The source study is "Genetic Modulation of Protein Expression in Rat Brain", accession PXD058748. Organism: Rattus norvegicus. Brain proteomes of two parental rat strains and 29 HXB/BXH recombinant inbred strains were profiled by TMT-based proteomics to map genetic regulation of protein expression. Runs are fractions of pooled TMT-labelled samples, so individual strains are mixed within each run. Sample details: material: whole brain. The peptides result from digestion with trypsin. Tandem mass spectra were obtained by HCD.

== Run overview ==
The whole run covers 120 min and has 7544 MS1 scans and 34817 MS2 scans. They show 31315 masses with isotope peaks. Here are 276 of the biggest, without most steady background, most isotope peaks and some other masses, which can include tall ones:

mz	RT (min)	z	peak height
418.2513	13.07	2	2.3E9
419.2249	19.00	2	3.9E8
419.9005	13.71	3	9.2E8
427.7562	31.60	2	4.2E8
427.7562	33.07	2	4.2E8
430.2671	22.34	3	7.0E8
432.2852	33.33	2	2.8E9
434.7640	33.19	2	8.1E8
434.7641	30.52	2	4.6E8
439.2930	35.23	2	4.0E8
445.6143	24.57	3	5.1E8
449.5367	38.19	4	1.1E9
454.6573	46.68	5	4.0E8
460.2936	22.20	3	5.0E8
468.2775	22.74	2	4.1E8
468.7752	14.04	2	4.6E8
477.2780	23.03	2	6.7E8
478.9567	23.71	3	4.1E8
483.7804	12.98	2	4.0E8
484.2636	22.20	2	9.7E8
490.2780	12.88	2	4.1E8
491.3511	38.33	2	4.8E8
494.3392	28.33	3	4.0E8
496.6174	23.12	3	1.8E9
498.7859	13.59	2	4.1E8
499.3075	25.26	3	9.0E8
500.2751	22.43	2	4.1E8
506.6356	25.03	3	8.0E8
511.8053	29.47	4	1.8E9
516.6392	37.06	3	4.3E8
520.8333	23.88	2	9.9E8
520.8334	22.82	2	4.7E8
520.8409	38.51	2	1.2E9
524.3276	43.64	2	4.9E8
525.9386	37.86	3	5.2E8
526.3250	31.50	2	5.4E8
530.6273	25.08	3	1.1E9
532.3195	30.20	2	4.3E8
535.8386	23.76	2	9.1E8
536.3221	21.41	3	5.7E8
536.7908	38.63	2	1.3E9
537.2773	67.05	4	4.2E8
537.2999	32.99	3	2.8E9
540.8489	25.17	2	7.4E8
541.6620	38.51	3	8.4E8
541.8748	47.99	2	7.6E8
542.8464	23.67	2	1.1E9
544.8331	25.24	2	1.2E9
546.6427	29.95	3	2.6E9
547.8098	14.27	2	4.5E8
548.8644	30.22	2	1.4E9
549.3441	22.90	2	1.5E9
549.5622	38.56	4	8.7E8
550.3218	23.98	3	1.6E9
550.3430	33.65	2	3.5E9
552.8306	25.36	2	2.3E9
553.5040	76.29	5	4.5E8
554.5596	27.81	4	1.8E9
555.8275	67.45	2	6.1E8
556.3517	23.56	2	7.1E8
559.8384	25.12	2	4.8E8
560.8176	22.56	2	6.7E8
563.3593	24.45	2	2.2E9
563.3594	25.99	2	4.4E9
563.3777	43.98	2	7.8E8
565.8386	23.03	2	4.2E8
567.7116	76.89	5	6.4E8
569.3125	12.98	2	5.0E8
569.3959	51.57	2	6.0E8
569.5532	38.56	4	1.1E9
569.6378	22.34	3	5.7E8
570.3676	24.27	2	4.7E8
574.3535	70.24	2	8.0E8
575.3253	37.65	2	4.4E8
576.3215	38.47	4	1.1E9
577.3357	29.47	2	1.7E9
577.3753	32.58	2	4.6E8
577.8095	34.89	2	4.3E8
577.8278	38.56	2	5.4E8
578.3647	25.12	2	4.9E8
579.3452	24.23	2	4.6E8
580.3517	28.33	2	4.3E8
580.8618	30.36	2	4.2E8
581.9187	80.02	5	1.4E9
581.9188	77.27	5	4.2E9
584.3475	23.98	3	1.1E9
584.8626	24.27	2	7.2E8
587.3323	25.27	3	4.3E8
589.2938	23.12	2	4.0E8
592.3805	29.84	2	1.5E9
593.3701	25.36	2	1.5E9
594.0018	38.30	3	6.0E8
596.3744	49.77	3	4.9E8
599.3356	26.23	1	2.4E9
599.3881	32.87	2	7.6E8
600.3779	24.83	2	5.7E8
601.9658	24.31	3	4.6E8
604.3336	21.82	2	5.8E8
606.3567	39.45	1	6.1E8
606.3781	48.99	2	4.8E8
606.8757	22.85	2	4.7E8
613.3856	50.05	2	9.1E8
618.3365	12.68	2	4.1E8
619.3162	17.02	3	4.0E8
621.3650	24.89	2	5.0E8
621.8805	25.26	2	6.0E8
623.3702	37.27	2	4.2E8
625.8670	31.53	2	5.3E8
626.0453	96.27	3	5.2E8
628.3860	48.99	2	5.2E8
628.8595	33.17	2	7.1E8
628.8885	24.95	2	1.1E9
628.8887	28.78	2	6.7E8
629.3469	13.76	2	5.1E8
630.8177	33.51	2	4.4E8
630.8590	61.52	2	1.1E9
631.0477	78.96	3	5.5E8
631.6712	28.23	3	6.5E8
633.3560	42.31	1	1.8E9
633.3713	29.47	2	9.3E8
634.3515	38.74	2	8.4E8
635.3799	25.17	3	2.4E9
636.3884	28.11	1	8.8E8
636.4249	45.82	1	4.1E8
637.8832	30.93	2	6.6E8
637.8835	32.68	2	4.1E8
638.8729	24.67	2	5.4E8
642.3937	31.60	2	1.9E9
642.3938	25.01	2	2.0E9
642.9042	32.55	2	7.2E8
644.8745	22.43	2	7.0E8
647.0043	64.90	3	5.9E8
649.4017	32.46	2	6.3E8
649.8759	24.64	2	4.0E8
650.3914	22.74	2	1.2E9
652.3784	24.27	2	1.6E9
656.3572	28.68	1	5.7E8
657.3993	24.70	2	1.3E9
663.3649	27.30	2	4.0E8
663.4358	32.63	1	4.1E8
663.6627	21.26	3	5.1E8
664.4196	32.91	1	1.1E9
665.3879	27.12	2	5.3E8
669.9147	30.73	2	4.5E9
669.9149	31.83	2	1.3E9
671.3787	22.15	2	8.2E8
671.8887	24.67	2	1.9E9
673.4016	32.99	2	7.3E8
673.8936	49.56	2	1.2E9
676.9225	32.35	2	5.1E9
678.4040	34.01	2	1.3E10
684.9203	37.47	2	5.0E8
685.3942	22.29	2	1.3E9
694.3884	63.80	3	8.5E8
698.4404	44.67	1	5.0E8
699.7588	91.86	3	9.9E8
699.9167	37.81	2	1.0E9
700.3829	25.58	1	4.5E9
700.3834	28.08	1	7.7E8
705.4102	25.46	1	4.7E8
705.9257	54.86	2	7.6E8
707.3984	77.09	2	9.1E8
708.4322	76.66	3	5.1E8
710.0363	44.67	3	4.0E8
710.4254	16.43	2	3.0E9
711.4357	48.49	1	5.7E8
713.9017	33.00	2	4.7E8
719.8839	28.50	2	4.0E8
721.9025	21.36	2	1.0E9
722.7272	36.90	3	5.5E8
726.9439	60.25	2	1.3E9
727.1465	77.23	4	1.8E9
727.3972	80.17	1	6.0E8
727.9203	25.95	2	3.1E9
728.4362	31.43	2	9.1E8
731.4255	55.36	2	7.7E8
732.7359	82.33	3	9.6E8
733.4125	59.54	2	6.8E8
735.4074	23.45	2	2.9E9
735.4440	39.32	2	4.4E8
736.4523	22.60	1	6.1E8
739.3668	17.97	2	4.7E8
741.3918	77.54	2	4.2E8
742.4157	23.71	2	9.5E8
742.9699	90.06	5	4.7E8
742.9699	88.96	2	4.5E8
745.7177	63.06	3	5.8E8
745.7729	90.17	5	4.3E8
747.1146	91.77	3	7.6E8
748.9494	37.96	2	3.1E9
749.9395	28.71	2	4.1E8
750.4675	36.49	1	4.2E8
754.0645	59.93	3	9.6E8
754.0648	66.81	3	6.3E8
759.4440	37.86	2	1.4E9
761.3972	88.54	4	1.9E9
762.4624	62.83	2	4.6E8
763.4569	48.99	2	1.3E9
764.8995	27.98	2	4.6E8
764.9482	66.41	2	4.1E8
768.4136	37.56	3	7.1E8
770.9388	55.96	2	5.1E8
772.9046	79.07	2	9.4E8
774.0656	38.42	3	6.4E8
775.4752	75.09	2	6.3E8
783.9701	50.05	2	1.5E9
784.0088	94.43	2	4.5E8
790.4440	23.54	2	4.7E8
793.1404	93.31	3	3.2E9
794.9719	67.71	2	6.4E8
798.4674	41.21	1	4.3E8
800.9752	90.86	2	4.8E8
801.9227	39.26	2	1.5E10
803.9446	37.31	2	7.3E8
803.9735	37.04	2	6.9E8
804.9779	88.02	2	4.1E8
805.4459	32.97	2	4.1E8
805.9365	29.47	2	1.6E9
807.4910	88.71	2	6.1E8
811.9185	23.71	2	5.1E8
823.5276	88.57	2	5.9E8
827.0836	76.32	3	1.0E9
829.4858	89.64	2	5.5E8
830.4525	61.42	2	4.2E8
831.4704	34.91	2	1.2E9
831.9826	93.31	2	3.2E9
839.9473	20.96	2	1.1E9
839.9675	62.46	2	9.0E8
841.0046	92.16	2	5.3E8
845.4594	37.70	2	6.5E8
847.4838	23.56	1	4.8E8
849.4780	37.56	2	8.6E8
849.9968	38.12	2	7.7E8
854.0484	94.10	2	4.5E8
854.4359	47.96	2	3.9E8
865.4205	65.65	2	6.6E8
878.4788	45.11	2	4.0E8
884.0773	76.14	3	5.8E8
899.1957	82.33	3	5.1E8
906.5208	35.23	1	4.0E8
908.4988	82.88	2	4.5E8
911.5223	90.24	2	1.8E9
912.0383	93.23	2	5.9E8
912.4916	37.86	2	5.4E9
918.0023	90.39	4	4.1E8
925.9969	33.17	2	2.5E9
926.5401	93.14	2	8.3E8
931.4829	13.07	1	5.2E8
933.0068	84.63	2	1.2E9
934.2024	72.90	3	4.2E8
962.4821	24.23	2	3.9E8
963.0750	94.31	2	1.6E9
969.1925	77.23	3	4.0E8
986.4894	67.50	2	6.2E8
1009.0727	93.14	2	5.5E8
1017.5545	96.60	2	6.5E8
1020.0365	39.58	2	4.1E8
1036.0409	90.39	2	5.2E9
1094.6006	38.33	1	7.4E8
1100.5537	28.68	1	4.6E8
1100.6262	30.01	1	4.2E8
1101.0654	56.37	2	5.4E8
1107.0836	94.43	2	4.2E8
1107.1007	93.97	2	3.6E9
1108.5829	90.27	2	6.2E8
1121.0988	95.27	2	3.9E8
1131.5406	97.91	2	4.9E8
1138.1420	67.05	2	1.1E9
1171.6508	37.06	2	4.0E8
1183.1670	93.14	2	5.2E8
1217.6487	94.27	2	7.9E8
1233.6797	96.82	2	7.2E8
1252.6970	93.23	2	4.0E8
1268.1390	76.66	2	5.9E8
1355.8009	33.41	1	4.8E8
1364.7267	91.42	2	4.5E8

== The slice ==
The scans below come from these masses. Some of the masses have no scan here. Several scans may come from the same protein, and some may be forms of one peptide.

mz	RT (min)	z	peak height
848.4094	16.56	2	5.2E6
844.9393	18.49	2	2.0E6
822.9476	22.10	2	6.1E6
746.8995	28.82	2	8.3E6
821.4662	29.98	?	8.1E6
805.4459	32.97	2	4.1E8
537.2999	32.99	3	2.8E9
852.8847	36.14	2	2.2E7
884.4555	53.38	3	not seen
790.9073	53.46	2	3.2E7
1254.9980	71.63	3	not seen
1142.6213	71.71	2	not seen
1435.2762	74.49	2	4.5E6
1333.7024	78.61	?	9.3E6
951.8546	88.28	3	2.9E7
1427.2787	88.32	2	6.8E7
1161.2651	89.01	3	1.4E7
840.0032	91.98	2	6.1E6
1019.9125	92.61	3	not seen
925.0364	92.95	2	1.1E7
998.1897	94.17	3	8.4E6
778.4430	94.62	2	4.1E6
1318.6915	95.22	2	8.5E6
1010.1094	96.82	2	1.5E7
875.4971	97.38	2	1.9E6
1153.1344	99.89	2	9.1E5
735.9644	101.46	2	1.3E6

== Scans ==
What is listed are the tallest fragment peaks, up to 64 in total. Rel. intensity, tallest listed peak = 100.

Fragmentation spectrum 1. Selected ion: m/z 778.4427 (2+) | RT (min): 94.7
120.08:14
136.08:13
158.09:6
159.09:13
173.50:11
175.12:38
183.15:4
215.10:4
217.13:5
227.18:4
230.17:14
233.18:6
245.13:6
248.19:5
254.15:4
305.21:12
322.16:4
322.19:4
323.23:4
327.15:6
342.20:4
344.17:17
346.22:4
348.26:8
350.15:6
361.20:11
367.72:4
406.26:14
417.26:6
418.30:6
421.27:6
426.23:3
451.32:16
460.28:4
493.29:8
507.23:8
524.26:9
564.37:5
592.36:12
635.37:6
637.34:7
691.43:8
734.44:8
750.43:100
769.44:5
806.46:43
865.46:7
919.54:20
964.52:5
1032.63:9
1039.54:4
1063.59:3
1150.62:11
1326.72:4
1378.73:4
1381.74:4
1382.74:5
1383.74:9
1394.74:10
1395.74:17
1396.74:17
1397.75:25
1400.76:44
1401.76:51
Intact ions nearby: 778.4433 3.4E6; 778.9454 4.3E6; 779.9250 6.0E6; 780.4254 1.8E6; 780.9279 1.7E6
Fragment annotation: y1 at 175.12 | y2 at 361.20 | y3 at 524.26 | y4 at 637.34 | y5 at 750.43 | y6 at 865.46 | y7 at 964.52 | y8 at 1063.59 | y9 at 1150.62 | b1 at 406.26 | b2 at 493.29 | b3 at 592.36 | b4 at 691.43 | b5 at 806.46 | b6 at 919.54 | b7 at 1032.63 | y1-NH3 at 158.09 | y2-NH3 at 344.17 | y3-NH3 at 507.23 | a3 at 564.37 | precursor-H2O++ at 769.44 | internal-VD at 215.10 | internal-LL at 227.18 | internal-YW-CO at 322.16 | internal-DLL at 342.20 | internal-YW at 350.15 | Imm-Y at 136.08 | Imm-W at 159.09 | cleaved tag at 305.21
Call: [+304.2071]-TSVVDLLYWR
How sure: near certain, 99%
Protein: Reticulon-4 (Rtn4, Q9JK11)

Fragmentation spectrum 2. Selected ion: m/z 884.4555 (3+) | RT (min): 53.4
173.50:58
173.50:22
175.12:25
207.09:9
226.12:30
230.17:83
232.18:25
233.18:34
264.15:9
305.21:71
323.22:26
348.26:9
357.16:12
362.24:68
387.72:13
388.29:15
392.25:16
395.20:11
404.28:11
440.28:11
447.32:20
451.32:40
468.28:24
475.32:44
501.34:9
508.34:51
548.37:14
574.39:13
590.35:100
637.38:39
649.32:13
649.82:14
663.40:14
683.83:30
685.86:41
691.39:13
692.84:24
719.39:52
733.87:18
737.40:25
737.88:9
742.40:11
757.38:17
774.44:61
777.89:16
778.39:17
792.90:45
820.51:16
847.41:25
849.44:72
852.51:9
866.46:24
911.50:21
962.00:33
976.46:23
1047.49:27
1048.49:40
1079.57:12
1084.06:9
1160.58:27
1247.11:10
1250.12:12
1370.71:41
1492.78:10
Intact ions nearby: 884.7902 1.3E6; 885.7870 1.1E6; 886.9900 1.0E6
Fragment annotation: y1 at 451.32 | y2 at 508.34 | y3 at 637.38 | y4 at 774.44 | y4++ at 387.72 | y5 at 911.50 | b1 at 468.28 | b4 at 847.41 | b5 at 976.46 | b6 at 1047.49 | b7 at 1160.58 | b8++ at 649.32 | b9++ at 692.84 | b11++ at 777.89 | y6-H2O at 1079.57 | y10-NH3++ at 737.88 | b9-H2O++ at 683.83 | a1 at 440.28 | internal-HSVA at 395.20 | cleaved tag at 305.21 | b8++ M+1 at 649.82 | b11++ M+1 at 778.39
Call: [+304.2071]-YTYDEAIHSVAWHHEGK[+304.2071]
How sure: near certain, 99%
Protein: Syntaxin-binding protein 5 (Stxbp5, Q9WU70)

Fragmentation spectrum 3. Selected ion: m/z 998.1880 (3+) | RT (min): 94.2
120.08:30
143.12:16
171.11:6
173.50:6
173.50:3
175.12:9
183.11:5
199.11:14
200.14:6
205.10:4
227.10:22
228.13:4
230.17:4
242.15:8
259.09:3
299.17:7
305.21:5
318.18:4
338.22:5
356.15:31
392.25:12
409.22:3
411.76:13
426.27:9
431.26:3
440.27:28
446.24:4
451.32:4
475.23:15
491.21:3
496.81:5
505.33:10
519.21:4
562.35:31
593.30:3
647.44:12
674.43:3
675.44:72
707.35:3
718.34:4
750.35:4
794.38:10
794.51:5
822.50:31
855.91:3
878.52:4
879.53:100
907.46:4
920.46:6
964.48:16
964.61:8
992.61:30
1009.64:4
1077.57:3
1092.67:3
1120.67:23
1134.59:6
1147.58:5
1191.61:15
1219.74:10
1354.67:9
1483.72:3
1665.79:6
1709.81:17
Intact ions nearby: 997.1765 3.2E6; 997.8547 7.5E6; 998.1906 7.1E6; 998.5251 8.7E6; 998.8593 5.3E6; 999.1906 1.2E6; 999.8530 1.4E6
Fragment annotation: y1 at 175.12 | y3 at 409.22 | b1 at 392.25 | b2 at 505.33 | b3 at 562.35 | b4 at 675.44 | b5 at 822.50 | b6 at 879.53 | b7 at 992.61 | b8 at 1120.67 | b9 at 1219.74 | y5-CH4SO at 593.30 | y6-CH4SO at 707.35 | y7-CH4SO at 794.38 | y8-CH4SO at 907.46 | y9-CH4SO at 964.48 | y10-CH4SO at 1077.57 | y11-CH4SO at 1134.59 | y12-CH4SO at 1191.61 | y13-CH4SO at 1354.67 | y14-CH4SO at 1483.72 | y16-CH4SO at 1709.81 | a4 at 647.44 | a5 at 794.51 | a7 at 964.61 | a8 at 1092.67 | internal-LG-CO at 143.12 | internal-LG at 171.11 | internal-PE-CO at 199.11 | internal-QV-CO at 200.14 | internal-FG at 205.10 | internal-PE at 227.10 | internal-QV at 228.13 | internal-IQ at 242.15 | internal-EE at 259.09 | internal-GIQ at 299.17 | internal-GLF at 318.18 | internal-PEE at 356.15 | internal-LGLF at 431.26 | internal-FGIQ at 446.24 | internal-PEEY at 519.21 | Imm-F at 120.08 | cleaved tag at 305.21
Call: [+304.2071]-SLGLFGIQVPEEYGGLGLSNTM[+15.9949]YAR
How sure: very likely, 90%
Protein: Complex I assembly factor ACAD9, mitochondrial (Acad9, B1WC61)

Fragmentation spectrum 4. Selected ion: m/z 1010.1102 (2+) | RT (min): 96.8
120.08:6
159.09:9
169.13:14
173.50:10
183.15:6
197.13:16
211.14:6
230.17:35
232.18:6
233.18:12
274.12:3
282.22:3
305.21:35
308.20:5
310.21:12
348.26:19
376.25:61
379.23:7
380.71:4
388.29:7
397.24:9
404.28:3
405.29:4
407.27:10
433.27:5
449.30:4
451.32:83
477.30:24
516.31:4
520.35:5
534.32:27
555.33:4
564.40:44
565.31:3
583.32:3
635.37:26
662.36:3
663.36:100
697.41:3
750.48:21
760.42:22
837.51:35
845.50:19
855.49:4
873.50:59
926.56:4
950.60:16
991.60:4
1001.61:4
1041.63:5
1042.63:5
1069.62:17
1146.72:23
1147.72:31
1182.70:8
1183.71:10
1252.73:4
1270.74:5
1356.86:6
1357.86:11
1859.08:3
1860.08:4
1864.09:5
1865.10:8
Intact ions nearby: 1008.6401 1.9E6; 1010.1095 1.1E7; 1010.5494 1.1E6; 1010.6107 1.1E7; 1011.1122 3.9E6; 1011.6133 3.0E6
Fragment annotation: y1 at 451.32 | y2 at 564.40 | y3 at 750.48 | y4 at 837.51 | y5 at 950.60 | y7 at 1146.72 | y9 at 1356.86 | b1 at 376.25 | b2 at 477.30 | b3 at 534.32 | b4 at 663.36 | b5 at 760.42 | b6 at 873.50 | b8 at 1069.62 | b9 at 1182.70 | b3-H2O at 516.31 | b6-H2O at 855.49 | a1 at 348.26 | a2 at 449.30 | a4 at 635.37 | a6 at 845.50 | a8 at 1041.63 | precursor-NH3++ at 1001.61 | internal-PV-CO at 169.13 | internal-PL-CO at 183.15 | internal-PV at 197.13 | internal-PL at 211.14 | internal-SW at 274.12 | internal-PLP at 308.20 | internal-LPV at 310.21 | internal-PVIS at 397.24 | internal-PLPV at 407.27 | internal-PLPVI at 520.35 | internal-PVISW at 583.32 | Imm-W at 159.09 | cleaved tag at 305.21 | a8 M+1 at 1042.63 | y7 M+1 at 1147.72 | b9 M+1 at 1183.71
Call: [+304.2071]-ATGEPLPVISWLK[+304.2071]
How sure: near certain, 99%
Protein: Roundabout guidance receptor 2 (Robo2, A0ABK0LCL0)

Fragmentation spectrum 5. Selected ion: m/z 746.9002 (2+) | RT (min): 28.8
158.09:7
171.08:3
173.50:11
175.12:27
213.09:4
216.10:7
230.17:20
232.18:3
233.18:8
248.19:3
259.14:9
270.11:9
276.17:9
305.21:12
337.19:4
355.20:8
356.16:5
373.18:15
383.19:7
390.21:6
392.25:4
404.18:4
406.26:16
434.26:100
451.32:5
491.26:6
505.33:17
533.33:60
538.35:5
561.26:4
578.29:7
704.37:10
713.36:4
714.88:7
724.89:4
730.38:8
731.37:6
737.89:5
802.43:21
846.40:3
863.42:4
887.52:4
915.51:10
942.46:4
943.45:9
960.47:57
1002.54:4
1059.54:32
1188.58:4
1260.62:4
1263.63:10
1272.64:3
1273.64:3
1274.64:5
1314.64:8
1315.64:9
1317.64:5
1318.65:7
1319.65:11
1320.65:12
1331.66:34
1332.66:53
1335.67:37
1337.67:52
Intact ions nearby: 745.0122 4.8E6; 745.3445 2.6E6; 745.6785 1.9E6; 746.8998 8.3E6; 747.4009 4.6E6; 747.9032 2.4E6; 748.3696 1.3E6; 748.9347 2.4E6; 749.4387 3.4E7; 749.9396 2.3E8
Fragment annotation: y1 at 175.12 | y2 at 276.17 | y3 at 390.21 | y4 at 491.26 | y5 at 578.29 | y8 at 863.42 | y9 at 960.47 | y10 at 1059.54 | b1 at 434.26 | b2 at 533.33 | b5 at 802.43 | b6 at 915.51 | b7 at 1002.54 | y1-NH3 at 158.09 | y2-NH3 at 259.14 | y3-NH3 at 373.18 | y5-NH3 at 561.26 | y6-H2O++ at 337.19 | y7-H2O at 730.38 | y7-NH3 at 731.37 | y8-NH3 at 846.40 | y9-H2O at 942.46 | y9-NH3 at 943.45 | a1 at 406.26 | a2 at 505.33 | a6 at 887.52 | precursor-H2O++ at 737.89 | internal-PD at 213.09 | internal-TN at 216.10 | internal-PDG at 270.11 | internal-PDGI at 383.19 | internal-STNT at 404.18 | cleaved tag at 305.21
Call: [+304.2071]-EVPDGISTNTR
How sure: near certain, 99%
Protein: Leucine rich repeat containing 4C (Predicted), isoform CRA_a (Lrrc4c, A6HNL6)

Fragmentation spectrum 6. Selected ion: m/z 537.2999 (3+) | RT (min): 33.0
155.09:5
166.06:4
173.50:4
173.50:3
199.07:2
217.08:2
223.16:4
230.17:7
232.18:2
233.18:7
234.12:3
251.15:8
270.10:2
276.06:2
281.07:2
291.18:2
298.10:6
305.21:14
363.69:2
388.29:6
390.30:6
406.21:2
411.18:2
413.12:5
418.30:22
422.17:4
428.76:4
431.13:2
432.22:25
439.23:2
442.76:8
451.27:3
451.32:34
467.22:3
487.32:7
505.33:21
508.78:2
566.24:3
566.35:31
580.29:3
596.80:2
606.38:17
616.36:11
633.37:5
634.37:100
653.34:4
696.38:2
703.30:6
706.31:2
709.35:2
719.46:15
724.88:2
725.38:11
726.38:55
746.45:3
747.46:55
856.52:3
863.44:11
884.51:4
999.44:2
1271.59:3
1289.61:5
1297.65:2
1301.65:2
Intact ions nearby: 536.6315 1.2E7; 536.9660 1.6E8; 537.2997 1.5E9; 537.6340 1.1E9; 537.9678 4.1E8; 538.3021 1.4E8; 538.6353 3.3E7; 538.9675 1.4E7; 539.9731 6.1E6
Fragment annotation: y1 at 451.32 | y2 at 566.35 | y3 at 726.38 | y3++ at 363.69 | y4 at 863.44 | y4++ at 432.22 | y7++ at 596.80 | b1 at 418.30 | b2 at 505.33 | b3 at 634.37 | b4 at 747.46 | b5 at 884.51 | b5++ at 442.76 | b7++ at 580.29 | y3-NH3 at 709.35 | b2-H2O at 487.32 | b3-H2O at 616.36 | a1 at 390.30 | a3 at 606.38 | a4 at 719.46 | a5 at 856.52 | internal-SE-H2O at 199.07 | internal-SE at 217.08 | internal-LH-CO at 223.16 | internal-LH at 251.15 | internal-HC[+57.0215]-CO at 270.10 | internal-C[+57.0215]D at 276.06 | internal-HC[+57.0215] at 298.10 | internal-LHC[+57.0215] at 411.18 | internal-HC[+57.0215]D at 413.12 | internal-SELH at 467.22 | cleaved tag at 305.21
Call: [+304.2071]-LSELHC[+57.0215]DK[+304.2071]
How sure: near certain, 99%
Protein: Hemoglobin subunit beta-1 (Hbb, P02091) (or a close relative)

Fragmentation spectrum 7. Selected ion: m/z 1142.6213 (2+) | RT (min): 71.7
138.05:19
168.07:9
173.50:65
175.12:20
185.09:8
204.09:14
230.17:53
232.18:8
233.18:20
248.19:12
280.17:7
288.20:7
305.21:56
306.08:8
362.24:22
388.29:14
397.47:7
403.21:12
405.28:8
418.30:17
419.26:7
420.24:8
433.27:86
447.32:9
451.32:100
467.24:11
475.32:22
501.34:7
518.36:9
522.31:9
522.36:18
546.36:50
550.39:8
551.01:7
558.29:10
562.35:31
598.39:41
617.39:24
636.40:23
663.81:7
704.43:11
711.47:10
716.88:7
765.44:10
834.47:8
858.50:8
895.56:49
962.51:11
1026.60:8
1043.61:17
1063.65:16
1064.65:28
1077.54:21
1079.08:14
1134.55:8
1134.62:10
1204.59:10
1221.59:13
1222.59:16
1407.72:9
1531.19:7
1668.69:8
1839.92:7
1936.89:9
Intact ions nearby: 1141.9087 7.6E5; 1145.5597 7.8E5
Fragment annotation: y1 at 451.32 | y2 at 598.39 | y3 at 711.47 | y5 at 895.56 | y7 at 1063.65 | b1 at 433.27 | b2 at 546.36 | b3 at 617.39 | b4 at 704.43 | b6 at 962.51 | b7 at 1077.54 | b8 at 1134.55 | b9 at 1221.59 | a1 at 405.28 | a2 at 518.36 | cleaved tag at 305.21 | b9 M+1 at 1222.59
Call: [+304.2071]-QLASEEDGSPAPSLFK[+304.2071]
How sure: near certain, 99%
Protein: Conserved oligomeric Golgi complex subunit 1 (Cog1, A0A8I6AFV4)

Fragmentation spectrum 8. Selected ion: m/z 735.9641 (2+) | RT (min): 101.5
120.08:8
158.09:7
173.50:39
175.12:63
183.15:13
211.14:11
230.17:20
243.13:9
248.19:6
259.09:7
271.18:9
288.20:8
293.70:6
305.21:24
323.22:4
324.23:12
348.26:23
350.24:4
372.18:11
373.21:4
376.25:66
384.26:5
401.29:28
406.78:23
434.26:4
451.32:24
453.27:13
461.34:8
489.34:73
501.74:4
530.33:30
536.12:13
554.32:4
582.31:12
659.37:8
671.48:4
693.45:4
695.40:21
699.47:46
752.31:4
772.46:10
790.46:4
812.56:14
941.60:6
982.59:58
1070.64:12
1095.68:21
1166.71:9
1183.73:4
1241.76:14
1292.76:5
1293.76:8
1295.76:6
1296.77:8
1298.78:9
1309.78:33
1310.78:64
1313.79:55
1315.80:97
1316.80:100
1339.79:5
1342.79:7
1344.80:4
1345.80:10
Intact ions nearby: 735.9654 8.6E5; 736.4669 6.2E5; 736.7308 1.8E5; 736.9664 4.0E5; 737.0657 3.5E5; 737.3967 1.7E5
Fragment annotation: y1 at 175.12 | y2 at 288.20 | y3 at 401.29 | y4 at 530.33 | y5 at 659.37 | y6 at 772.46 | y8 at 982.59 | y9 at 1095.68 | b1 at 376.25 | b2 at 489.34 | b4 at 699.47 | b5 at 812.56 | b6 at 941.60 | b7 at 1070.64 | b8 at 1183.73 | y1-NH3 at 158.09 | y2-NH3 at 271.18 | y3-NH3 at 384.26 | a1 at 348.26 | a2 at 461.34 | a4 at 671.48 | internal-LP-CO at 183.15 | internal-LP at 211.14 | internal-LE at 243.13 | internal-EE at 259.09 | internal-LPI at 324.23 | internal-LEE at 372.18 | internal-PILE at 453.27 | internal-PILEE at 582.31 | internal-PILEEL at 695.40 | cleaved tag at 305.21
Call: [+304.2071]-ALPILEELLR
How sure: near certain, 99%
Protein: Protein O-mannosyl-transferase TMTC3 (Tmtc3, A6IG92)

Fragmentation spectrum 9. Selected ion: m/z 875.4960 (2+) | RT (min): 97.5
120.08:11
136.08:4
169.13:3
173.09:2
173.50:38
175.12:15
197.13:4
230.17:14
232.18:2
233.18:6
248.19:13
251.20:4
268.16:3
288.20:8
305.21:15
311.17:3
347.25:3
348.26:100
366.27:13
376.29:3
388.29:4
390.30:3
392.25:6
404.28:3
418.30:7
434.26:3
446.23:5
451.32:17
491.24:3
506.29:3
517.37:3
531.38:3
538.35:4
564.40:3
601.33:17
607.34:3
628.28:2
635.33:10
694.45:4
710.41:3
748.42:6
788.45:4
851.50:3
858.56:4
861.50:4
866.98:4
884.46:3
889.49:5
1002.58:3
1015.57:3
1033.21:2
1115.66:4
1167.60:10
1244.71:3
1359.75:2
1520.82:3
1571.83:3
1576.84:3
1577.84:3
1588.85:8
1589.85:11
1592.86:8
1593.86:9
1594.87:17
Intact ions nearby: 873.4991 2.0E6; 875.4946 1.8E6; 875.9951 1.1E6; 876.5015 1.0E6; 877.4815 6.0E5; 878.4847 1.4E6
Fragment annotation: y1 at 175.12 | y4 at 491.24 | y7 at 788.45 | y8 at 889.49 | y9 at 1002.58 | y10 at 1115.66 | y11 at 1244.71 | b1 at 392.25 | b2 at 506.29 | b3 at 635.33 | b4 at 748.42 | b5 at 861.50 | b7-H2O at 1015.57 | a3 at 607.34 | precursor-NH3++ at 866.98 | cleaved tag at 305.21
Call: [+304.2071]-SNEILTAIIQGMR
How sure: near certain, 99%
Protein: Importin subunit beta-1 (Kpnb1, P52296)

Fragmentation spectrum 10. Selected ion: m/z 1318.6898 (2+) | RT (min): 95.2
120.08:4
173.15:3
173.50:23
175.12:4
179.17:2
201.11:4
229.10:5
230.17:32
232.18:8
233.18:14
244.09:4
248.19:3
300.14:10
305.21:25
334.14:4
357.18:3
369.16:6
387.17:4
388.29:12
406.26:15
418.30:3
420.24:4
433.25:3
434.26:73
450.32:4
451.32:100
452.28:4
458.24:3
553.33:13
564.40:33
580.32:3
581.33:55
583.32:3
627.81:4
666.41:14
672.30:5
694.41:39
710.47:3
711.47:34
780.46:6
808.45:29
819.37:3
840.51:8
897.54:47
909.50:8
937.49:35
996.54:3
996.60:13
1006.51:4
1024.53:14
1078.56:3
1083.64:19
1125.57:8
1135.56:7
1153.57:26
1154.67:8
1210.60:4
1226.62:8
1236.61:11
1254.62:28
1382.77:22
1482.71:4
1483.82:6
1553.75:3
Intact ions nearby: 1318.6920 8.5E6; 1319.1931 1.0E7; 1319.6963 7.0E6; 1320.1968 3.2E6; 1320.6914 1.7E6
Fragment annotation: y1 at 451.32 | y2 at 564.40 | y3 at 711.47 | y4 at 840.51 | y5 at 897.54 | y6 at 996.60 | y7 at 1083.64 | y8 at 1154.67 | y10 at 1382.77 | y11 at 1483.82 | b1 at 434.26 | b2 at 581.33 | b3 at 694.41 | b4 at 808.45 | b5 at 937.49 | b6 at 1024.53 | b7 at 1153.57 | b8 at 1254.62 | b10 at 1482.71 | b11 at 1553.75 | b6-H2O at 1006.51 | b7-H2O at 1135.56 | b8-H2O at 1236.61 | a1 at 406.26 | a2 at 553.33 | a3 at 666.41 | a4 at 780.46 | a5 at 909.50 | a6 at 996.54 | a7 at 1125.57 | a8 at 1226.62 | internal-PM-CO at 201.11 | internal-PM at 229.10 | internal-NE at 244.09 | internal-PMA at 300.14 | internal-GEF at 334.14 | internal-LNE at 357.18 | internal-PMAS at 387.17 | Imm-F at 120.08 | cleaved tag at 305.21
Call: [+304.2071]-EFLNESETPMASVGEFLK[+304.2071]
How sure: near certain, 99%
Protein: Polyamine oxidase (Paox, A0A8I6AEP5)

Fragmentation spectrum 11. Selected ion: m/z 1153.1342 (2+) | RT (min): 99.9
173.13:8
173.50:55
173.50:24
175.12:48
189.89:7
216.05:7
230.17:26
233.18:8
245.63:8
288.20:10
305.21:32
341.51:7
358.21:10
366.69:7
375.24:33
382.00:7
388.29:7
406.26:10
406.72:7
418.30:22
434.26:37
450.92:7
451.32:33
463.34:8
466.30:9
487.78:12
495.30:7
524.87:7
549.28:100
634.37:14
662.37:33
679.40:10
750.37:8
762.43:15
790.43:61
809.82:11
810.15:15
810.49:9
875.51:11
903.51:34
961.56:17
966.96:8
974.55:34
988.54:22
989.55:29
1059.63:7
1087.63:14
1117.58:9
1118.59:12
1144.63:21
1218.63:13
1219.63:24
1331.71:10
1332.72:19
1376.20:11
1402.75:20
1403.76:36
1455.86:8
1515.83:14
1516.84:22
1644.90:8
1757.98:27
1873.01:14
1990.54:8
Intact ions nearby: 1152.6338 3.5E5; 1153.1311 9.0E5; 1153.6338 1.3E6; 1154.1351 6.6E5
Fragment annotation: y1 at 175.12 | y2 at 288.20 | y3 at 375.24 | y9 at 988.54 | y10 at 1117.58 | y11 at 1218.63 | y12 at 1331.71 | y13 at 1402.75 | y14 at 1515.83 | b1 at 434.26 | b2 at 549.28 | b3 at 662.37 | b4 at 790.43 | b5 at 903.51 | b6 at 974.55 | b7 at 1087.63 | y3-NH3 at 358.21 | a1 at 406.26 | a3 at 634.37 | a4 at 762.43 | a5 at 875.51 | a7 at 1059.63 | precursor-NH3++ at 1144.63 | cleaved tag at 305.21 | y10 M+1 at 1118.59 | y14 M+1 at 1516.84
Call: [+304.2071]-EDLQLALTEGNSILESLR
How sure: near certain, 99%
Protein: Guanine nucleotide exchange factor DBS (Mcf2l, Q63406)

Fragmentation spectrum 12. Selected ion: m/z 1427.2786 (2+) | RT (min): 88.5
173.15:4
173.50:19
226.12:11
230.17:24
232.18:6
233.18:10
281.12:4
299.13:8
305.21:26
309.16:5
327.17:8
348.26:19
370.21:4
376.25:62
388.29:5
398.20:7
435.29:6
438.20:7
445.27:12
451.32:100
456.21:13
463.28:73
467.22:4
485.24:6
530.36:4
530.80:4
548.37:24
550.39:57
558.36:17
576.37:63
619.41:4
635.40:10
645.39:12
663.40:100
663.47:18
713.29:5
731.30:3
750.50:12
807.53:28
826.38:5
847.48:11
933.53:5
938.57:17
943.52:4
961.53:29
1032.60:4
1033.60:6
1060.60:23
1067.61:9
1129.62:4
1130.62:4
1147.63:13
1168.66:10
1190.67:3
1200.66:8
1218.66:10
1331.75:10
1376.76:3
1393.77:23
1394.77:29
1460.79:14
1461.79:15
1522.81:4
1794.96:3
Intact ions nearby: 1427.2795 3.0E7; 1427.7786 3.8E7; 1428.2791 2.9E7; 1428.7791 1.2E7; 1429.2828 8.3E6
Fragment annotation: y1 at 451.32 | y2 at 550.39 | y3 at 663.47 | y4 at 750.50 | y5 at 807.53 | y6 at 938.57 | y7 at 1067.61 | y8 at 1168.66 | y10 at 1393.77 | y11 at 1522.81 | b1 at 376.25 | b2 at 463.28 | b3 at 576.37 | b4 at 663.40 | b6 at 847.48 | b7 at 961.53 | b8 at 1060.60 | b9 at 1147.63 | b10 at 1218.66 | b11 at 1331.75 | b12 at 1460.79 | b2-H2O at 445.27 | b3-H2O at 558.36 | b4-H2O at 645.39 | b7-H2O at 943.52 | b9-H2O at 1129.62 | b10-H2O at 1200.66 | a1 at 348.26 | a2 at 435.29 | a3 at 548.37 | a4 at 635.40 | a7 at 933.53 | a8 at 1032.60 | a10 at 1190.67 | internal-PQ at 226.12 | internal-PSN-H2O at 281.12 | internal-PSN at 299.13 | internal-PQT-H2O at 309.16 | internal-PQT at 327.17 | internal-PSNV at 398.20 | internal-EPQT at 456.21 | internal-PSNVS at 485.24 | cleaved tag at 305.21 | b9-H2O M+1 at 1130.62 | y10 M+1 at 1394.77 | b12 M+1 at 1461.79
Call: [+304.2071]-ASISPSNVSALEPQTEMGSIVK[+304.2071]
How sure: near certain, 99%
Protein: Reticulon-4 (Rtn4, Q9JK11)

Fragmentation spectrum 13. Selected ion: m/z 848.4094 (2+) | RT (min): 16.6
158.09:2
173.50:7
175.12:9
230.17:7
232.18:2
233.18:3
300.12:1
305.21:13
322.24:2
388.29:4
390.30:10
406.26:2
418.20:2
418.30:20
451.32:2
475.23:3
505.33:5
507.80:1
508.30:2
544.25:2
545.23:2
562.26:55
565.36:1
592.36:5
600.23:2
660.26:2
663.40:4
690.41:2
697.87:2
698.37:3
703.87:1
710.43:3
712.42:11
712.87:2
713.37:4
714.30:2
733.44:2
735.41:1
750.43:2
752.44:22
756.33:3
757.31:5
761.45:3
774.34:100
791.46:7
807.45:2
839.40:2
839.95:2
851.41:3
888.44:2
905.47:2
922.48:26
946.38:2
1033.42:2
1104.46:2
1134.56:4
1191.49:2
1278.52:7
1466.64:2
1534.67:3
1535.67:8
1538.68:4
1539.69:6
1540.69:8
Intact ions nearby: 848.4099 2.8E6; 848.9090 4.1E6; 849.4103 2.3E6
Fragment annotation: y1 at 175.12 | y4 at 418.20 | y5 at 475.23 | y6 at 562.26 | y8 at 774.34 | y10 at 946.38 | y11 at 1033.42 | y12 at 1104.46 | y13 at 1191.49 | y14 at 1278.52 | b1 at 418.30 | b2 at 505.33 | b3 at 592.36 | b4 at 663.40 | b5 at 750.43 | b6 at 807.45 | b7 at 922.48 | b9 at 1134.56 | y1-NH3 at 158.09 | y6-H2O at 544.25 | y6-NH3 at 545.23 | y7-NH3 at 660.26 | y8-H2O at 756.33 | y8-NH3 at 757.31 | a1 at 390.30 | precursor-H2O++ at 839.40 | internal-PDS at 300.12 | cleaved tag at 305.21
Call: [+304.2071]-ISSASGDPDSGGGER
How sure: near certain, 99%
Protein: Transmembrane protein with metallophosphoesterase domain (Tmppe, A0A8I6A1H4)

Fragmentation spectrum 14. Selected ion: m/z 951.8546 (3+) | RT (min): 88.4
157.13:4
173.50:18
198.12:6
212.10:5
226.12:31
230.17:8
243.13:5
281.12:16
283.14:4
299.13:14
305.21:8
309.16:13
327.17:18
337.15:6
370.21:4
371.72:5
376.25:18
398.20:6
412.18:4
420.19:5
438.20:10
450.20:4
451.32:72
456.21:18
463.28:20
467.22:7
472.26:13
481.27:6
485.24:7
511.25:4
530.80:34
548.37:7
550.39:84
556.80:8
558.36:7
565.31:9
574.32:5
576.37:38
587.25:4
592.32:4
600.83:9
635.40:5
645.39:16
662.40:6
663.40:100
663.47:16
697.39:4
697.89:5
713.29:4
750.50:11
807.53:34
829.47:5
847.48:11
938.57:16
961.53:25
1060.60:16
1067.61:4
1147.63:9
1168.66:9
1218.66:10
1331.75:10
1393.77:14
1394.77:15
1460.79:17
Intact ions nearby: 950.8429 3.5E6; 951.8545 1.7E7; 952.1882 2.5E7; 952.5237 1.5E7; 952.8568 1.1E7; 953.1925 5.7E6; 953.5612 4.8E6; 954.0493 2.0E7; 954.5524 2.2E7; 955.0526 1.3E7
The same neutral mass as scan 12, at another charge and at about the same time. Shared peaks include that scan's y2, y3, y4, y5, y6, y7, y8 and y10.
Fragment annotation: y1 at 451.32 | y2 at 550.39 | y3 at 663.47 | y4 at 750.50 | y5 at 807.53 | y6 at 938.57 | y7 at 1067.61 | y8 at 1168.66 | y10 at 1393.77 | y10++ at 697.39 | b1 at 376.25 | b2 at 463.28 | b3 at 576.37 | b4 at 663.40 | b6 at 847.48 | b7 at 961.53 | b8 at 1060.60 | b9 at 1147.63 | b10 at 1218.66 | b11 at 1331.75 | b12 at 1460.79 | b3-H2O at 558.36 | b4-H2O at 645.39 | b6-H2O at 829.47 | a3 at 548.37 | a4 at 635.40 | internal-PQ-CO at 198.12 | internal-PQ at 226.12 | internal-LE at 243.13 | internal-PSN-H2O at 281.12 | internal-PSN at 299.13 | internal-PQT-H2O at 309.16 | internal-PQT at 327.17 | internal-PSNV at 398.20 | internal-EPQT at 456.21 | internal-PSNVS at 485.24 | internal-PQTEM at 587.25 | cleaved tag at 305.21 | y10++ M+1 at 697.89 | y10 M+1 at 1394.77
Call: [+304.2071]-ASISPSNVSALEPQTEMGSIVK[+304.2071]
How sure: near certain, 99%
Protein: Reticulon-4 (Rtn4, Q9JK11)

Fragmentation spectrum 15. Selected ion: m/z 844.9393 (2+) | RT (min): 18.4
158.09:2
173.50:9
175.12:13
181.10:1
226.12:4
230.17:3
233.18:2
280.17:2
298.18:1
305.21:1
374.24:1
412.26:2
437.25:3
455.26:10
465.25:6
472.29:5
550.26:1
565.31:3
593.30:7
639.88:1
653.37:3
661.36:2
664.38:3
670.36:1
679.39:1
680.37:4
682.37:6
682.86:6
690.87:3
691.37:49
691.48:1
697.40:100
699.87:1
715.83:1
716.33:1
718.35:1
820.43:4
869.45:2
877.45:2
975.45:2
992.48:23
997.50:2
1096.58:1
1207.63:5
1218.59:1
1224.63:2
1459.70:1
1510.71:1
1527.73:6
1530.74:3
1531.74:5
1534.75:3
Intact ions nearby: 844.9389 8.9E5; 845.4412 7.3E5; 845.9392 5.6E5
Fragment annotation: y1 at 175.12 | y4 at 472.29 | y6 at 697.40 | y8 at 869.45 | y9 at 997.50 | y10 at 1096.58 | y11 at 1224.63 | b1 at 465.25 | b2 at 593.30 | b4 at 820.43 | b5 at 877.45 | b6 at 992.48 | y1-NH3 at 158.09 | y4-NH3 at 455.26 | y6-H2O at 679.39 | y6-NH3 at 680.37 | b6-NH3 at 975.45 | a1 at 437.25 | a2 at 565.31 | a3 at 664.38 | internal-PQ at 226.12 | internal-PTV-H2O at 280.17 | internal-PTV at 298.18 | cleaved tag at 305.21
Call: [+304.2071]-C[+57.0215]QVQGDPQPTVR
How sure: near certain, 99%
Protein: Roundabout guidance receptor 2 (Robo2, A0ABK0LCL0)

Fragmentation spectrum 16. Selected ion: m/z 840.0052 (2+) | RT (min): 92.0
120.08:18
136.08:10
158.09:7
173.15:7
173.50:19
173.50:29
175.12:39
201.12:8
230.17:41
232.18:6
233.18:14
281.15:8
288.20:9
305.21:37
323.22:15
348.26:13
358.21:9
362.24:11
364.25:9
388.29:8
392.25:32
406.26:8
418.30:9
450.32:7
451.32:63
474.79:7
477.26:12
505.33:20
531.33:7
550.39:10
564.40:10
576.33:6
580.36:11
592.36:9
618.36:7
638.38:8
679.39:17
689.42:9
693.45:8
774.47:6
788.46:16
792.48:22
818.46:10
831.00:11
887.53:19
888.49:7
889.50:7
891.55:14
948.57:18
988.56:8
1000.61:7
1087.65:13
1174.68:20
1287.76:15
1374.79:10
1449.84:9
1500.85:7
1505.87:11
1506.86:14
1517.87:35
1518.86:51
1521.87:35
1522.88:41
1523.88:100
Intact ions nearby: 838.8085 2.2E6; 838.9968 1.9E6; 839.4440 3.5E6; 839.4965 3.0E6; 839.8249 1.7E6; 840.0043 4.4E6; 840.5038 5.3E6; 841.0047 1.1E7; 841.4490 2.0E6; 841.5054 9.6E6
Fragment annotation: y1 at 175.12 | y2 at 288.20 | y5 at 531.33 | y6 at 618.36 | y8 at 788.46 | y9 at 887.53 | y10 at 1000.61 | y11 at 1087.65 | y12 at 1174.68 | y13 at 1287.76 | b1 at 392.25 | b2 at 505.33 | b3 at 592.36 | b4 at 679.39 | b5 at 792.48 | b6 at 891.55 | b7 at 948.57 | y1-NH3 at 158.09 | y3-NH3 at 358.21 | b5-H2O at 774.47 | a1 at 364.25 | precursor-H2O++ at 831.00 | cleaved tag at 305.21
Call: [+304.2071]-SLSSIVGLSGVSLR
How sure: near certain, 99%
Protein: Potassium voltage-gated channel subfamily C member 3 (Kcnc3, A0A8J8XF86)
Probably mixed in: [+304.2071]-GDVLEAVLEK[+304.2071]/2 at m/z 841.00, with y1 at 451.32 | b2 at 477.26 | b3 at 576.33 | y2 at 580.36 | b4 at 689.42 | y3 at 693.45 | b5 at 818.46 | b6 at 889.50 | b7 at 988.56

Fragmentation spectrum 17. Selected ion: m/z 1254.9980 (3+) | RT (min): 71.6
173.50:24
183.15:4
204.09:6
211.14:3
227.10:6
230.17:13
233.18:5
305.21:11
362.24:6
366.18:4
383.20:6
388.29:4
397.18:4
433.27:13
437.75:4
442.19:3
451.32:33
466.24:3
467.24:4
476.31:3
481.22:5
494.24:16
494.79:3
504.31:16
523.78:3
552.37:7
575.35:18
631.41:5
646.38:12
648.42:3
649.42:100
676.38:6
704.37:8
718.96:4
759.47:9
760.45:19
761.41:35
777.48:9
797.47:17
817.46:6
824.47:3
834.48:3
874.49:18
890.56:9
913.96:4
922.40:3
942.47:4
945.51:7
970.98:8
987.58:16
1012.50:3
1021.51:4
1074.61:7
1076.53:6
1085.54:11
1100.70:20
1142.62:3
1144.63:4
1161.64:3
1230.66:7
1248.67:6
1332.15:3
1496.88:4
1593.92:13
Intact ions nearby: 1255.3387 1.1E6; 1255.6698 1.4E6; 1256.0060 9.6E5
Fragment annotation: y1 at 451.32 | y2 at 552.37 | y3 at 649.42 | y4 at 777.48 | y5 at 890.56 | y7 at 1100.70 | y12 at 1496.88 | y13 at 1593.92 | y13++ at 797.47 | b1 at 362.24 | b2 at 433.27 | b3 at 504.31 | b4 at 575.35 | b5 at 646.38 | b6 at 761.41 | b7 at 874.49 | b8 at 987.58 | b9 at 1074.61 | b10 at 1161.64 | b11 at 1248.67 | b16++ at 913.96 | b17++ at 942.47 | b18++ at 970.98 | b19++ at 1021.51 | b20++ at 1085.54 | b26++ at 1332.15 | y3-H2O at 631.41 | y4-H2O at 759.47 | y4-NH3 at 760.45 | b11-H2O at 1230.66 | b19-H2O++ at 1012.50 | b20-H2O++ at 1076.53 | a3 at 476.31 | internal-PL-CO at 183.15 | internal-PL at 211.14 | internal-PE at 227.10 | internal-PPGGG at 366.18 | internal-PGGGQ at 397.18 | internal-PESQ at 442.19 | internal-PPGGGQ at 494.24 | cleaved tag at 305.21
Call: [+304.2071]-GAAAADLLSSSPESQHGGTQPPGGGQPLLQPTK[+304.2071]
How sure: near certain, 99%
Protein: Tyrosine-protein phosphatase non-receptor type 23 (Ptpn23, O88902)

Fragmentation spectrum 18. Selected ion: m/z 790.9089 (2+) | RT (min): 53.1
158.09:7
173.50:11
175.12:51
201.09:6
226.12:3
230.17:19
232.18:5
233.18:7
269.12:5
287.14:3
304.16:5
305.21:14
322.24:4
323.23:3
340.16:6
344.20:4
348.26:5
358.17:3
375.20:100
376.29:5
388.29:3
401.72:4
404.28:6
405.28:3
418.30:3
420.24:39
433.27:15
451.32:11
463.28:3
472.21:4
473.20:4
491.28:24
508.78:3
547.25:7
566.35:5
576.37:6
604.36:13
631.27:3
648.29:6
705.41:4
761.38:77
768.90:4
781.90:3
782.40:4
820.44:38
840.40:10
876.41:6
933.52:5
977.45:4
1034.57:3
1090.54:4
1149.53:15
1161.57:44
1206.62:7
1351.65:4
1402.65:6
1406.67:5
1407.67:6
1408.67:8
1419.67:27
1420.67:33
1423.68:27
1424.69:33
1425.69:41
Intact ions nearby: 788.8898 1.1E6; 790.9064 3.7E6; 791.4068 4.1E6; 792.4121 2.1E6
Fragment annotation: y1 at 175.12 | y2 at 304.16 | y3 at 375.20 | y5 at 547.25 | y6 at 648.29 | y7 at 761.38 | y8 at 876.41 | y9 at 977.45 | y10 at 1090.54 | y11 at 1161.57 | b1 at 420.24 | b2 at 491.28 | b3 at 604.36 | b4 at 705.41 | b5 at 820.44 | b6 at 933.52 | b7 at 1034.57 | b9 at 1206.62 | y1-NH3 at 158.09 | y2-NH3 at 287.14 | y3-NH3 at 358.17 | y4-H2O at 472.21 | y4-NH3 at 473.20 | y6-NH3 at 631.27 | a2 at 463.28 | a3 at 576.37 | precursor-H2O++ at 781.90 | precursor-NH3++ at 782.40 | internal-AE at 201.09 | cleaved tag at 305.21
Call: [+304.2071]-DALTDLTGDAER
How sure: near certain, 99%
Protein: Diacylglycerol lipase-alpha (Dagla, Q5YLM1)

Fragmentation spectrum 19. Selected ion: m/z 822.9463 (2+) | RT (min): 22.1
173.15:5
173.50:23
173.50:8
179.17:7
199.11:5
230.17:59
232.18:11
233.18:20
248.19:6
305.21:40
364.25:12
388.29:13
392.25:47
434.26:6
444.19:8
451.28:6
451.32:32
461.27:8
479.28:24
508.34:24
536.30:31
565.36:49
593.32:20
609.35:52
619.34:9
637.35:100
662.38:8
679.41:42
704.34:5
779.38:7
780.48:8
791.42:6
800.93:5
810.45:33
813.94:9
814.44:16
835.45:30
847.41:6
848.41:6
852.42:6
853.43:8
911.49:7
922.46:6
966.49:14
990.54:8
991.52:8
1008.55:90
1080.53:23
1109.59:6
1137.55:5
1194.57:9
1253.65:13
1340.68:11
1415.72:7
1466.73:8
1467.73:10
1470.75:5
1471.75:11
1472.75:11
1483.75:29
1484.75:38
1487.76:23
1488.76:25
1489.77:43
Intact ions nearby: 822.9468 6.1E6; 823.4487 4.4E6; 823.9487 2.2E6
Fragment annotation: y1 at 451.32 | y2 at 508.34 | y3 at 565.36 | y4 at 679.41 | y5 at 810.45 | y6 at 911.49 | y7 at 1008.55 | y8 at 1109.59 | y10 at 1253.65 | b1 at 392.25 | b2 at 479.28 | b3 at 536.30 | b4 at 637.35 | b6 at 835.45 | b7 at 966.49 | b8 at 1080.53 | b9 at 1137.55 | b10 at 1194.57 | y4-NH3 at 662.38 | y7-H2O at 990.54 | y7-NH3 at 991.52 | b2-H2O at 461.27 | b4-H2O at 619.34 | a1 at 364.25 | a2 at 451.28 | a4 at 609.35 | precursor-H2O++ at 813.94 | precursor-NH3++ at 814.44 | internal-TP at 199.11 | internal-PTMN at 444.19 | cleaved tag at 305.21
Call: [+304.2071]-SSGTPTMNGGK[+304.2071]
How sure: near certain, 99%
Protein: Fibroblast growth factor 12 (Fgf12, P61150)

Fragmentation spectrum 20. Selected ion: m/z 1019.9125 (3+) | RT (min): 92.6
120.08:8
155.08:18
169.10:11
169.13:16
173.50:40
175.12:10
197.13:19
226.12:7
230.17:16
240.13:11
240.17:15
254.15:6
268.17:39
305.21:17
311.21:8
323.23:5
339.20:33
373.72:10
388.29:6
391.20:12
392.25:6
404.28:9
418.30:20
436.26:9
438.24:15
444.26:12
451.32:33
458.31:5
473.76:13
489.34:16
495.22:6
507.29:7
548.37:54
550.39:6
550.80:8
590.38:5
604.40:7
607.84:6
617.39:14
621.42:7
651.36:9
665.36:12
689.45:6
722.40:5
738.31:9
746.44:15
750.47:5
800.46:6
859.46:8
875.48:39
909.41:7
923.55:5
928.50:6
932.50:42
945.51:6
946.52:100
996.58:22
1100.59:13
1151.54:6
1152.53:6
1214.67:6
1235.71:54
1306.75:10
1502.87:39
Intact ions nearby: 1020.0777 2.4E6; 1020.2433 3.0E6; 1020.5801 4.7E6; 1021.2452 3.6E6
Fragment annotation: y1 at 175.12 | y4 at 444.26 | y8 at 800.46 | y10 at 996.58 | y13 at 1235.71 | y14 at 1306.75 | y16 at 1502.87 | b1 at 418.30 | b2 at 489.34 | b3 at 617.39 | b4 at 746.44 | b5 at 875.48 | b6 at 946.52 | b8 at 1100.59 | b6-H2O at 928.50 | internal-APG at 226.12 | internal-APA at 240.13 | internal-PGL at 268.17 | internal-APGL at 339.20 | internal-PVAPA at 436.26 | internal-PVAPAA at 507.29 | cleaved tag at 305.21
Call: [+304.2071]-LAQEEAPGLALSAPVAPAAPVATLAPATR
How sure: near certain, 99%
Protein: Calmodulin regulated spectrin-associated protein family, member 3 (Camsap3, A0A8I6AHT4)

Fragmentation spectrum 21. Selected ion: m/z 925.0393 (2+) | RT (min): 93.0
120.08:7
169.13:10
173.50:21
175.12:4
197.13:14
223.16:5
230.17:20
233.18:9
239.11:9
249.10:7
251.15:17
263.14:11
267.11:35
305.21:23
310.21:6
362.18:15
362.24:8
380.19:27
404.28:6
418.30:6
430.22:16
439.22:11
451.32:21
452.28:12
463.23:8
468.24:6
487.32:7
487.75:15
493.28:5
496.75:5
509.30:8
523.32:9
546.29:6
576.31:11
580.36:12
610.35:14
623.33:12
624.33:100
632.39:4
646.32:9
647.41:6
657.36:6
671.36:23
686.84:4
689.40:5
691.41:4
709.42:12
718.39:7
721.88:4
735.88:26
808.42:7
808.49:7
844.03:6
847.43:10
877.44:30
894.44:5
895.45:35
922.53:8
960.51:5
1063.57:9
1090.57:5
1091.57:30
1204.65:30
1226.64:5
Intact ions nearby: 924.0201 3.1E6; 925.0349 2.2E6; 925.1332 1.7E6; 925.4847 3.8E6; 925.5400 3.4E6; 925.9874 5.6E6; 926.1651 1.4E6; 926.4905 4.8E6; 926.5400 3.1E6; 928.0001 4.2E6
Fragment annotation: y1 at 451.32 | y2 at 580.36 | b1 at 452.28 | b2 at 523.32 | b3 at 610.35 | b4 at 709.42 | b5 at 808.49 | b6 at 922.53 | b4-H2O at 691.41 | Imm-F at 120.08 | cleaved tag at 305.21
Call: [+304.2071]-FASVVNTFVEK[+304.2071]
How sure: very likely, 90%
Protein: Nudix hydrolase 15 (Nudt15, A0ABK0M5Z8)

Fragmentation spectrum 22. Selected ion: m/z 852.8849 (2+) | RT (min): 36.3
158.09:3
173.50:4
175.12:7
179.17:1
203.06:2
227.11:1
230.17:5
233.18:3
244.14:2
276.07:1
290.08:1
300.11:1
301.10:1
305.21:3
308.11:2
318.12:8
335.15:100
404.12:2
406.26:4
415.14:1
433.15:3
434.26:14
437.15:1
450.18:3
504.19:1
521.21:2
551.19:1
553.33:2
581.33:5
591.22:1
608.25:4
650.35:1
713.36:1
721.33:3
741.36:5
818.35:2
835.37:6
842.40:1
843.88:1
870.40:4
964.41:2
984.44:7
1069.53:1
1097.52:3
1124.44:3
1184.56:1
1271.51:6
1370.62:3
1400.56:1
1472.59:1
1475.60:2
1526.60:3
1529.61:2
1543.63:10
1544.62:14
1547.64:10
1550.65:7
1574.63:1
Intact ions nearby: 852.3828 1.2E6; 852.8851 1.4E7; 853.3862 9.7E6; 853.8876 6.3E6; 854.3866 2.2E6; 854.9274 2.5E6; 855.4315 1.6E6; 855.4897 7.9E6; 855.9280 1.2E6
Fragment annotation: y1 at 175.12 | y2 at 335.15 | y3 at 450.18 | y4 at 521.21 | y5 at 608.25 | y6 at 721.33 | y7 at 835.37 | y8 at 964.41 | y9 at 1124.44 | y10 at 1271.51 | b1 at 434.26 | b2 at 581.33 | b3 at 741.36 | b4 at 870.40 | b5 at 984.44 | b6 at 1097.52 | b7 at 1184.56 | b9 at 1370.62 | y1-NH3 at 158.09 | y2-NH3 at 318.12 | y3-NH3 at 433.15 | y4-NH3 at 504.19 | y5-NH3 at 591.22 | y7-NH3 at 818.35 | a1 at 406.26 | a2 at 553.33 | a3 at 713.36 | a4 at 842.40 | a6 at 1069.53 | precursor-H2O++ at 843.88 | internal-DC[+57.0215] at 276.07 | internal-C[+57.0215]E at 290.08 | internal-FC[+57.0215] at 308.11 | internal-C[+57.0215]EN at 404.12 | internal-FC[+57.0215]E at 437.15 | internal-FC[+57.0215]EN at 551.19 | cleaved tag at 305.21
Call: [+304.2071]-EFC[+57.0215]ENLSADC[+57.0215]R
How sure: near certain, 99%
Protein: Protein phosphatase 2 scaffold subunit A alpha (Ppp2r1a, A0ABK0M661)

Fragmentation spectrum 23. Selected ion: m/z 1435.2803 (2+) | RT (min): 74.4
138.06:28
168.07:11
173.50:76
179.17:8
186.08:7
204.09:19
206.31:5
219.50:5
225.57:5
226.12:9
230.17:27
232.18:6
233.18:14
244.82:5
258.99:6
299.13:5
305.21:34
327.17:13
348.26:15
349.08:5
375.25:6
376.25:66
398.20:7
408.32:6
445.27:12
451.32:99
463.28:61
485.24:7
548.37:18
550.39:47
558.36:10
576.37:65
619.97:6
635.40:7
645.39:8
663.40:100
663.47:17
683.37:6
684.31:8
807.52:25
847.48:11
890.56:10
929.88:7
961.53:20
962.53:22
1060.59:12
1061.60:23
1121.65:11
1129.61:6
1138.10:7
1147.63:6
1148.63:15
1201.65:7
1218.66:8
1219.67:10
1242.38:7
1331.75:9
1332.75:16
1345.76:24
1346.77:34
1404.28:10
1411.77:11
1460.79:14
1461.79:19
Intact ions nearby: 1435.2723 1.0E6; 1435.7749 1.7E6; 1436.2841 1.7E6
Against scan 12, the neutral mass is about 16.00 Da heavier. Recurring here: that scan's b9, b10, b11, b12, y1, y2, y3 and y5.
Fragment annotation: y1 at 451.32 | y2 at 550.39 | y3 at 663.47 | y5 at 807.52 | b1 at 376.25 | b2 at 463.28 | b3 at 576.37 | b4 at 663.40 | b6 at 847.48 | b7 at 961.53 | b8 at 1060.59 | b9 at 1147.63 | b10 at 1218.66 | b11 at 1331.75 | b12 at 1460.79 | y6-CH4SO at 890.56 | y10-CH4SO at 1345.76 | b2-H2O at 445.27 | b3-H2O at 558.36 | b4-H2O at 645.39 | b9-H2O at 1129.61 | b10-NH3 at 1201.65 | a1 at 348.26 | a3 at 548.37 | a4 at 635.40 | internal-PQ at 226.12 | internal-PSN at 299.13 | internal-PQT at 327.17 | internal-PSNV at 398.20 | internal-PSNVS at 485.24 | cleaved tag at 305.21 | b7 M+1 at 962.53 | b10 M+1 at 1219.67 | y10-CH4SO M+1 at 1346.77 | b12 M+1 at 1461.79
Call: [+304.2071]-ASISPSNVSALEPQTEM[+15.9949]GSIVK[+304.2071]
How sure: near certain, 99%
Protein: Reticulon-4 (Rtn4, Q9JK11)

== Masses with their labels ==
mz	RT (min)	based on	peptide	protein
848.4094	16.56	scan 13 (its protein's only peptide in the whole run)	[+304.2071]-ISSASGDPDSGGGER	Tmppe (rests on one peptide)
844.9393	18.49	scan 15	[+304.2071]-C[+57.0215]QVQGDPQPTVR	Robo2
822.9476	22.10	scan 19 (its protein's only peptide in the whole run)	[+304.2071]-SSGTPTMNGGK[+304.2071]	Fgf12 (rests on one peptide)
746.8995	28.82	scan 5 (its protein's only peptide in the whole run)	[+304.2071]-EVPDGISTNTR	Lrrc4c (rests on one peptide)
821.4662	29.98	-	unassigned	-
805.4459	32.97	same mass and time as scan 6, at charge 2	[+304.2071]-LSELHC[+57.0215]DK[+304.2071]	Hbb (or a close relative)
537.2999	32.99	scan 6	[+304.2071]-LSELHC[+57.0215]DK[+304.2071]	Hbb (or a close relative)
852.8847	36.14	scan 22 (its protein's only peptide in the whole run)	[+304.2071]-EFC[+57.0215]ENLSADC[+57.0215]R	Ppp2r1a (rests on one peptide)
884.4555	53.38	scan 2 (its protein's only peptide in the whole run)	[+304.2071]-YTYDEAIHSVAWHHEGK[+304.2071]	Stxbp5 (rests on one peptide)
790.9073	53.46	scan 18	[+304.2071]-DALTDLTGDAER	Dagla
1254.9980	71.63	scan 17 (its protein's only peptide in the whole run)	[+304.2071]-GAAAADLLSSSPESQHGGTQPPGGGQPLLQPTK[+304.2071]	Ptpn23 (rests on one peptide)
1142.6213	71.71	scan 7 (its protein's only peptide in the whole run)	[+304.2071]-QLASEEDGSPAPSLFK[+304.2071]	Cog1 (rests on one peptide)
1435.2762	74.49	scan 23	[+304.2071]-ASISPSNVSALEPQTEM[+15.9949]GSIVK[+304.2071]	Rtn4
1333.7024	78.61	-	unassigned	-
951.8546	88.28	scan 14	[+304.2071]-ASISPSNVSALEPQTEMGSIVK[+304.2071]	Rtn4
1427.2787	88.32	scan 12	[+304.2071]-ASISPSNVSALEPQTEMGSIVK[+304.2071]	Rtn4
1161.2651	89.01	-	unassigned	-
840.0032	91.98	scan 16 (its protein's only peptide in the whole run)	[+304.2071]-SLSSIVGLSGVSLR	Kcnc3 (rests on one peptide)
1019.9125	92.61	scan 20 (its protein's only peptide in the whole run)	[+304.2071]-LAQEEAPGLALSAPVAPAAPVATLAPATR	Camsap3 (rests on one peptide)
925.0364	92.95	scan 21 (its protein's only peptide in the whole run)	[+304.2071]-FASVVNTFVEK[+304.2071]	Nudt15 (rests on one peptide)
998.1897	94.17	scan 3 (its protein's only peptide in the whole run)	[+304.2071]-SLGLFGIQVPEEYGGLGLSNTM[+15.9949]YAR	Acad9 (rests on one peptide)
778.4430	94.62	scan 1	[+304.2071]-TSVVDLLYWR	Rtn4
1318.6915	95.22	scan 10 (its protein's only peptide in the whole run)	[+304.2071]-EFLNESETPMASVGEFLK[+304.2071]	Paox (rests on one peptide)
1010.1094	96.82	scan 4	[+304.2071]-ATGEPLPVISWLK[+304.2071]	Robo2
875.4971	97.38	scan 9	[+304.2071]-SNEILTAIIQGMR	Kpnb1
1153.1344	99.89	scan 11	[+304.2071]-EDLQLALTEGNSILESLR	Mcf2l
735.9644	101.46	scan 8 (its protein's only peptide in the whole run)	[+304.2071]-ALPILEELLR	Tmtc3 (rests on one peptide)

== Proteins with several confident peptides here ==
- Scans 1, 12, 14 and 23: 2 peptides of Reticulon-4 (Rtn4, Q9JK11). These scans cover residues 919-940 and 974-983 of its 1163 residues.
- Scans 4 and 15: 2 peptides of Roundabout guidance receptor 2 (Robo2, A0ABK0LCL0). These scans cover residues 246-257 and 441-453 of its 1554 residues.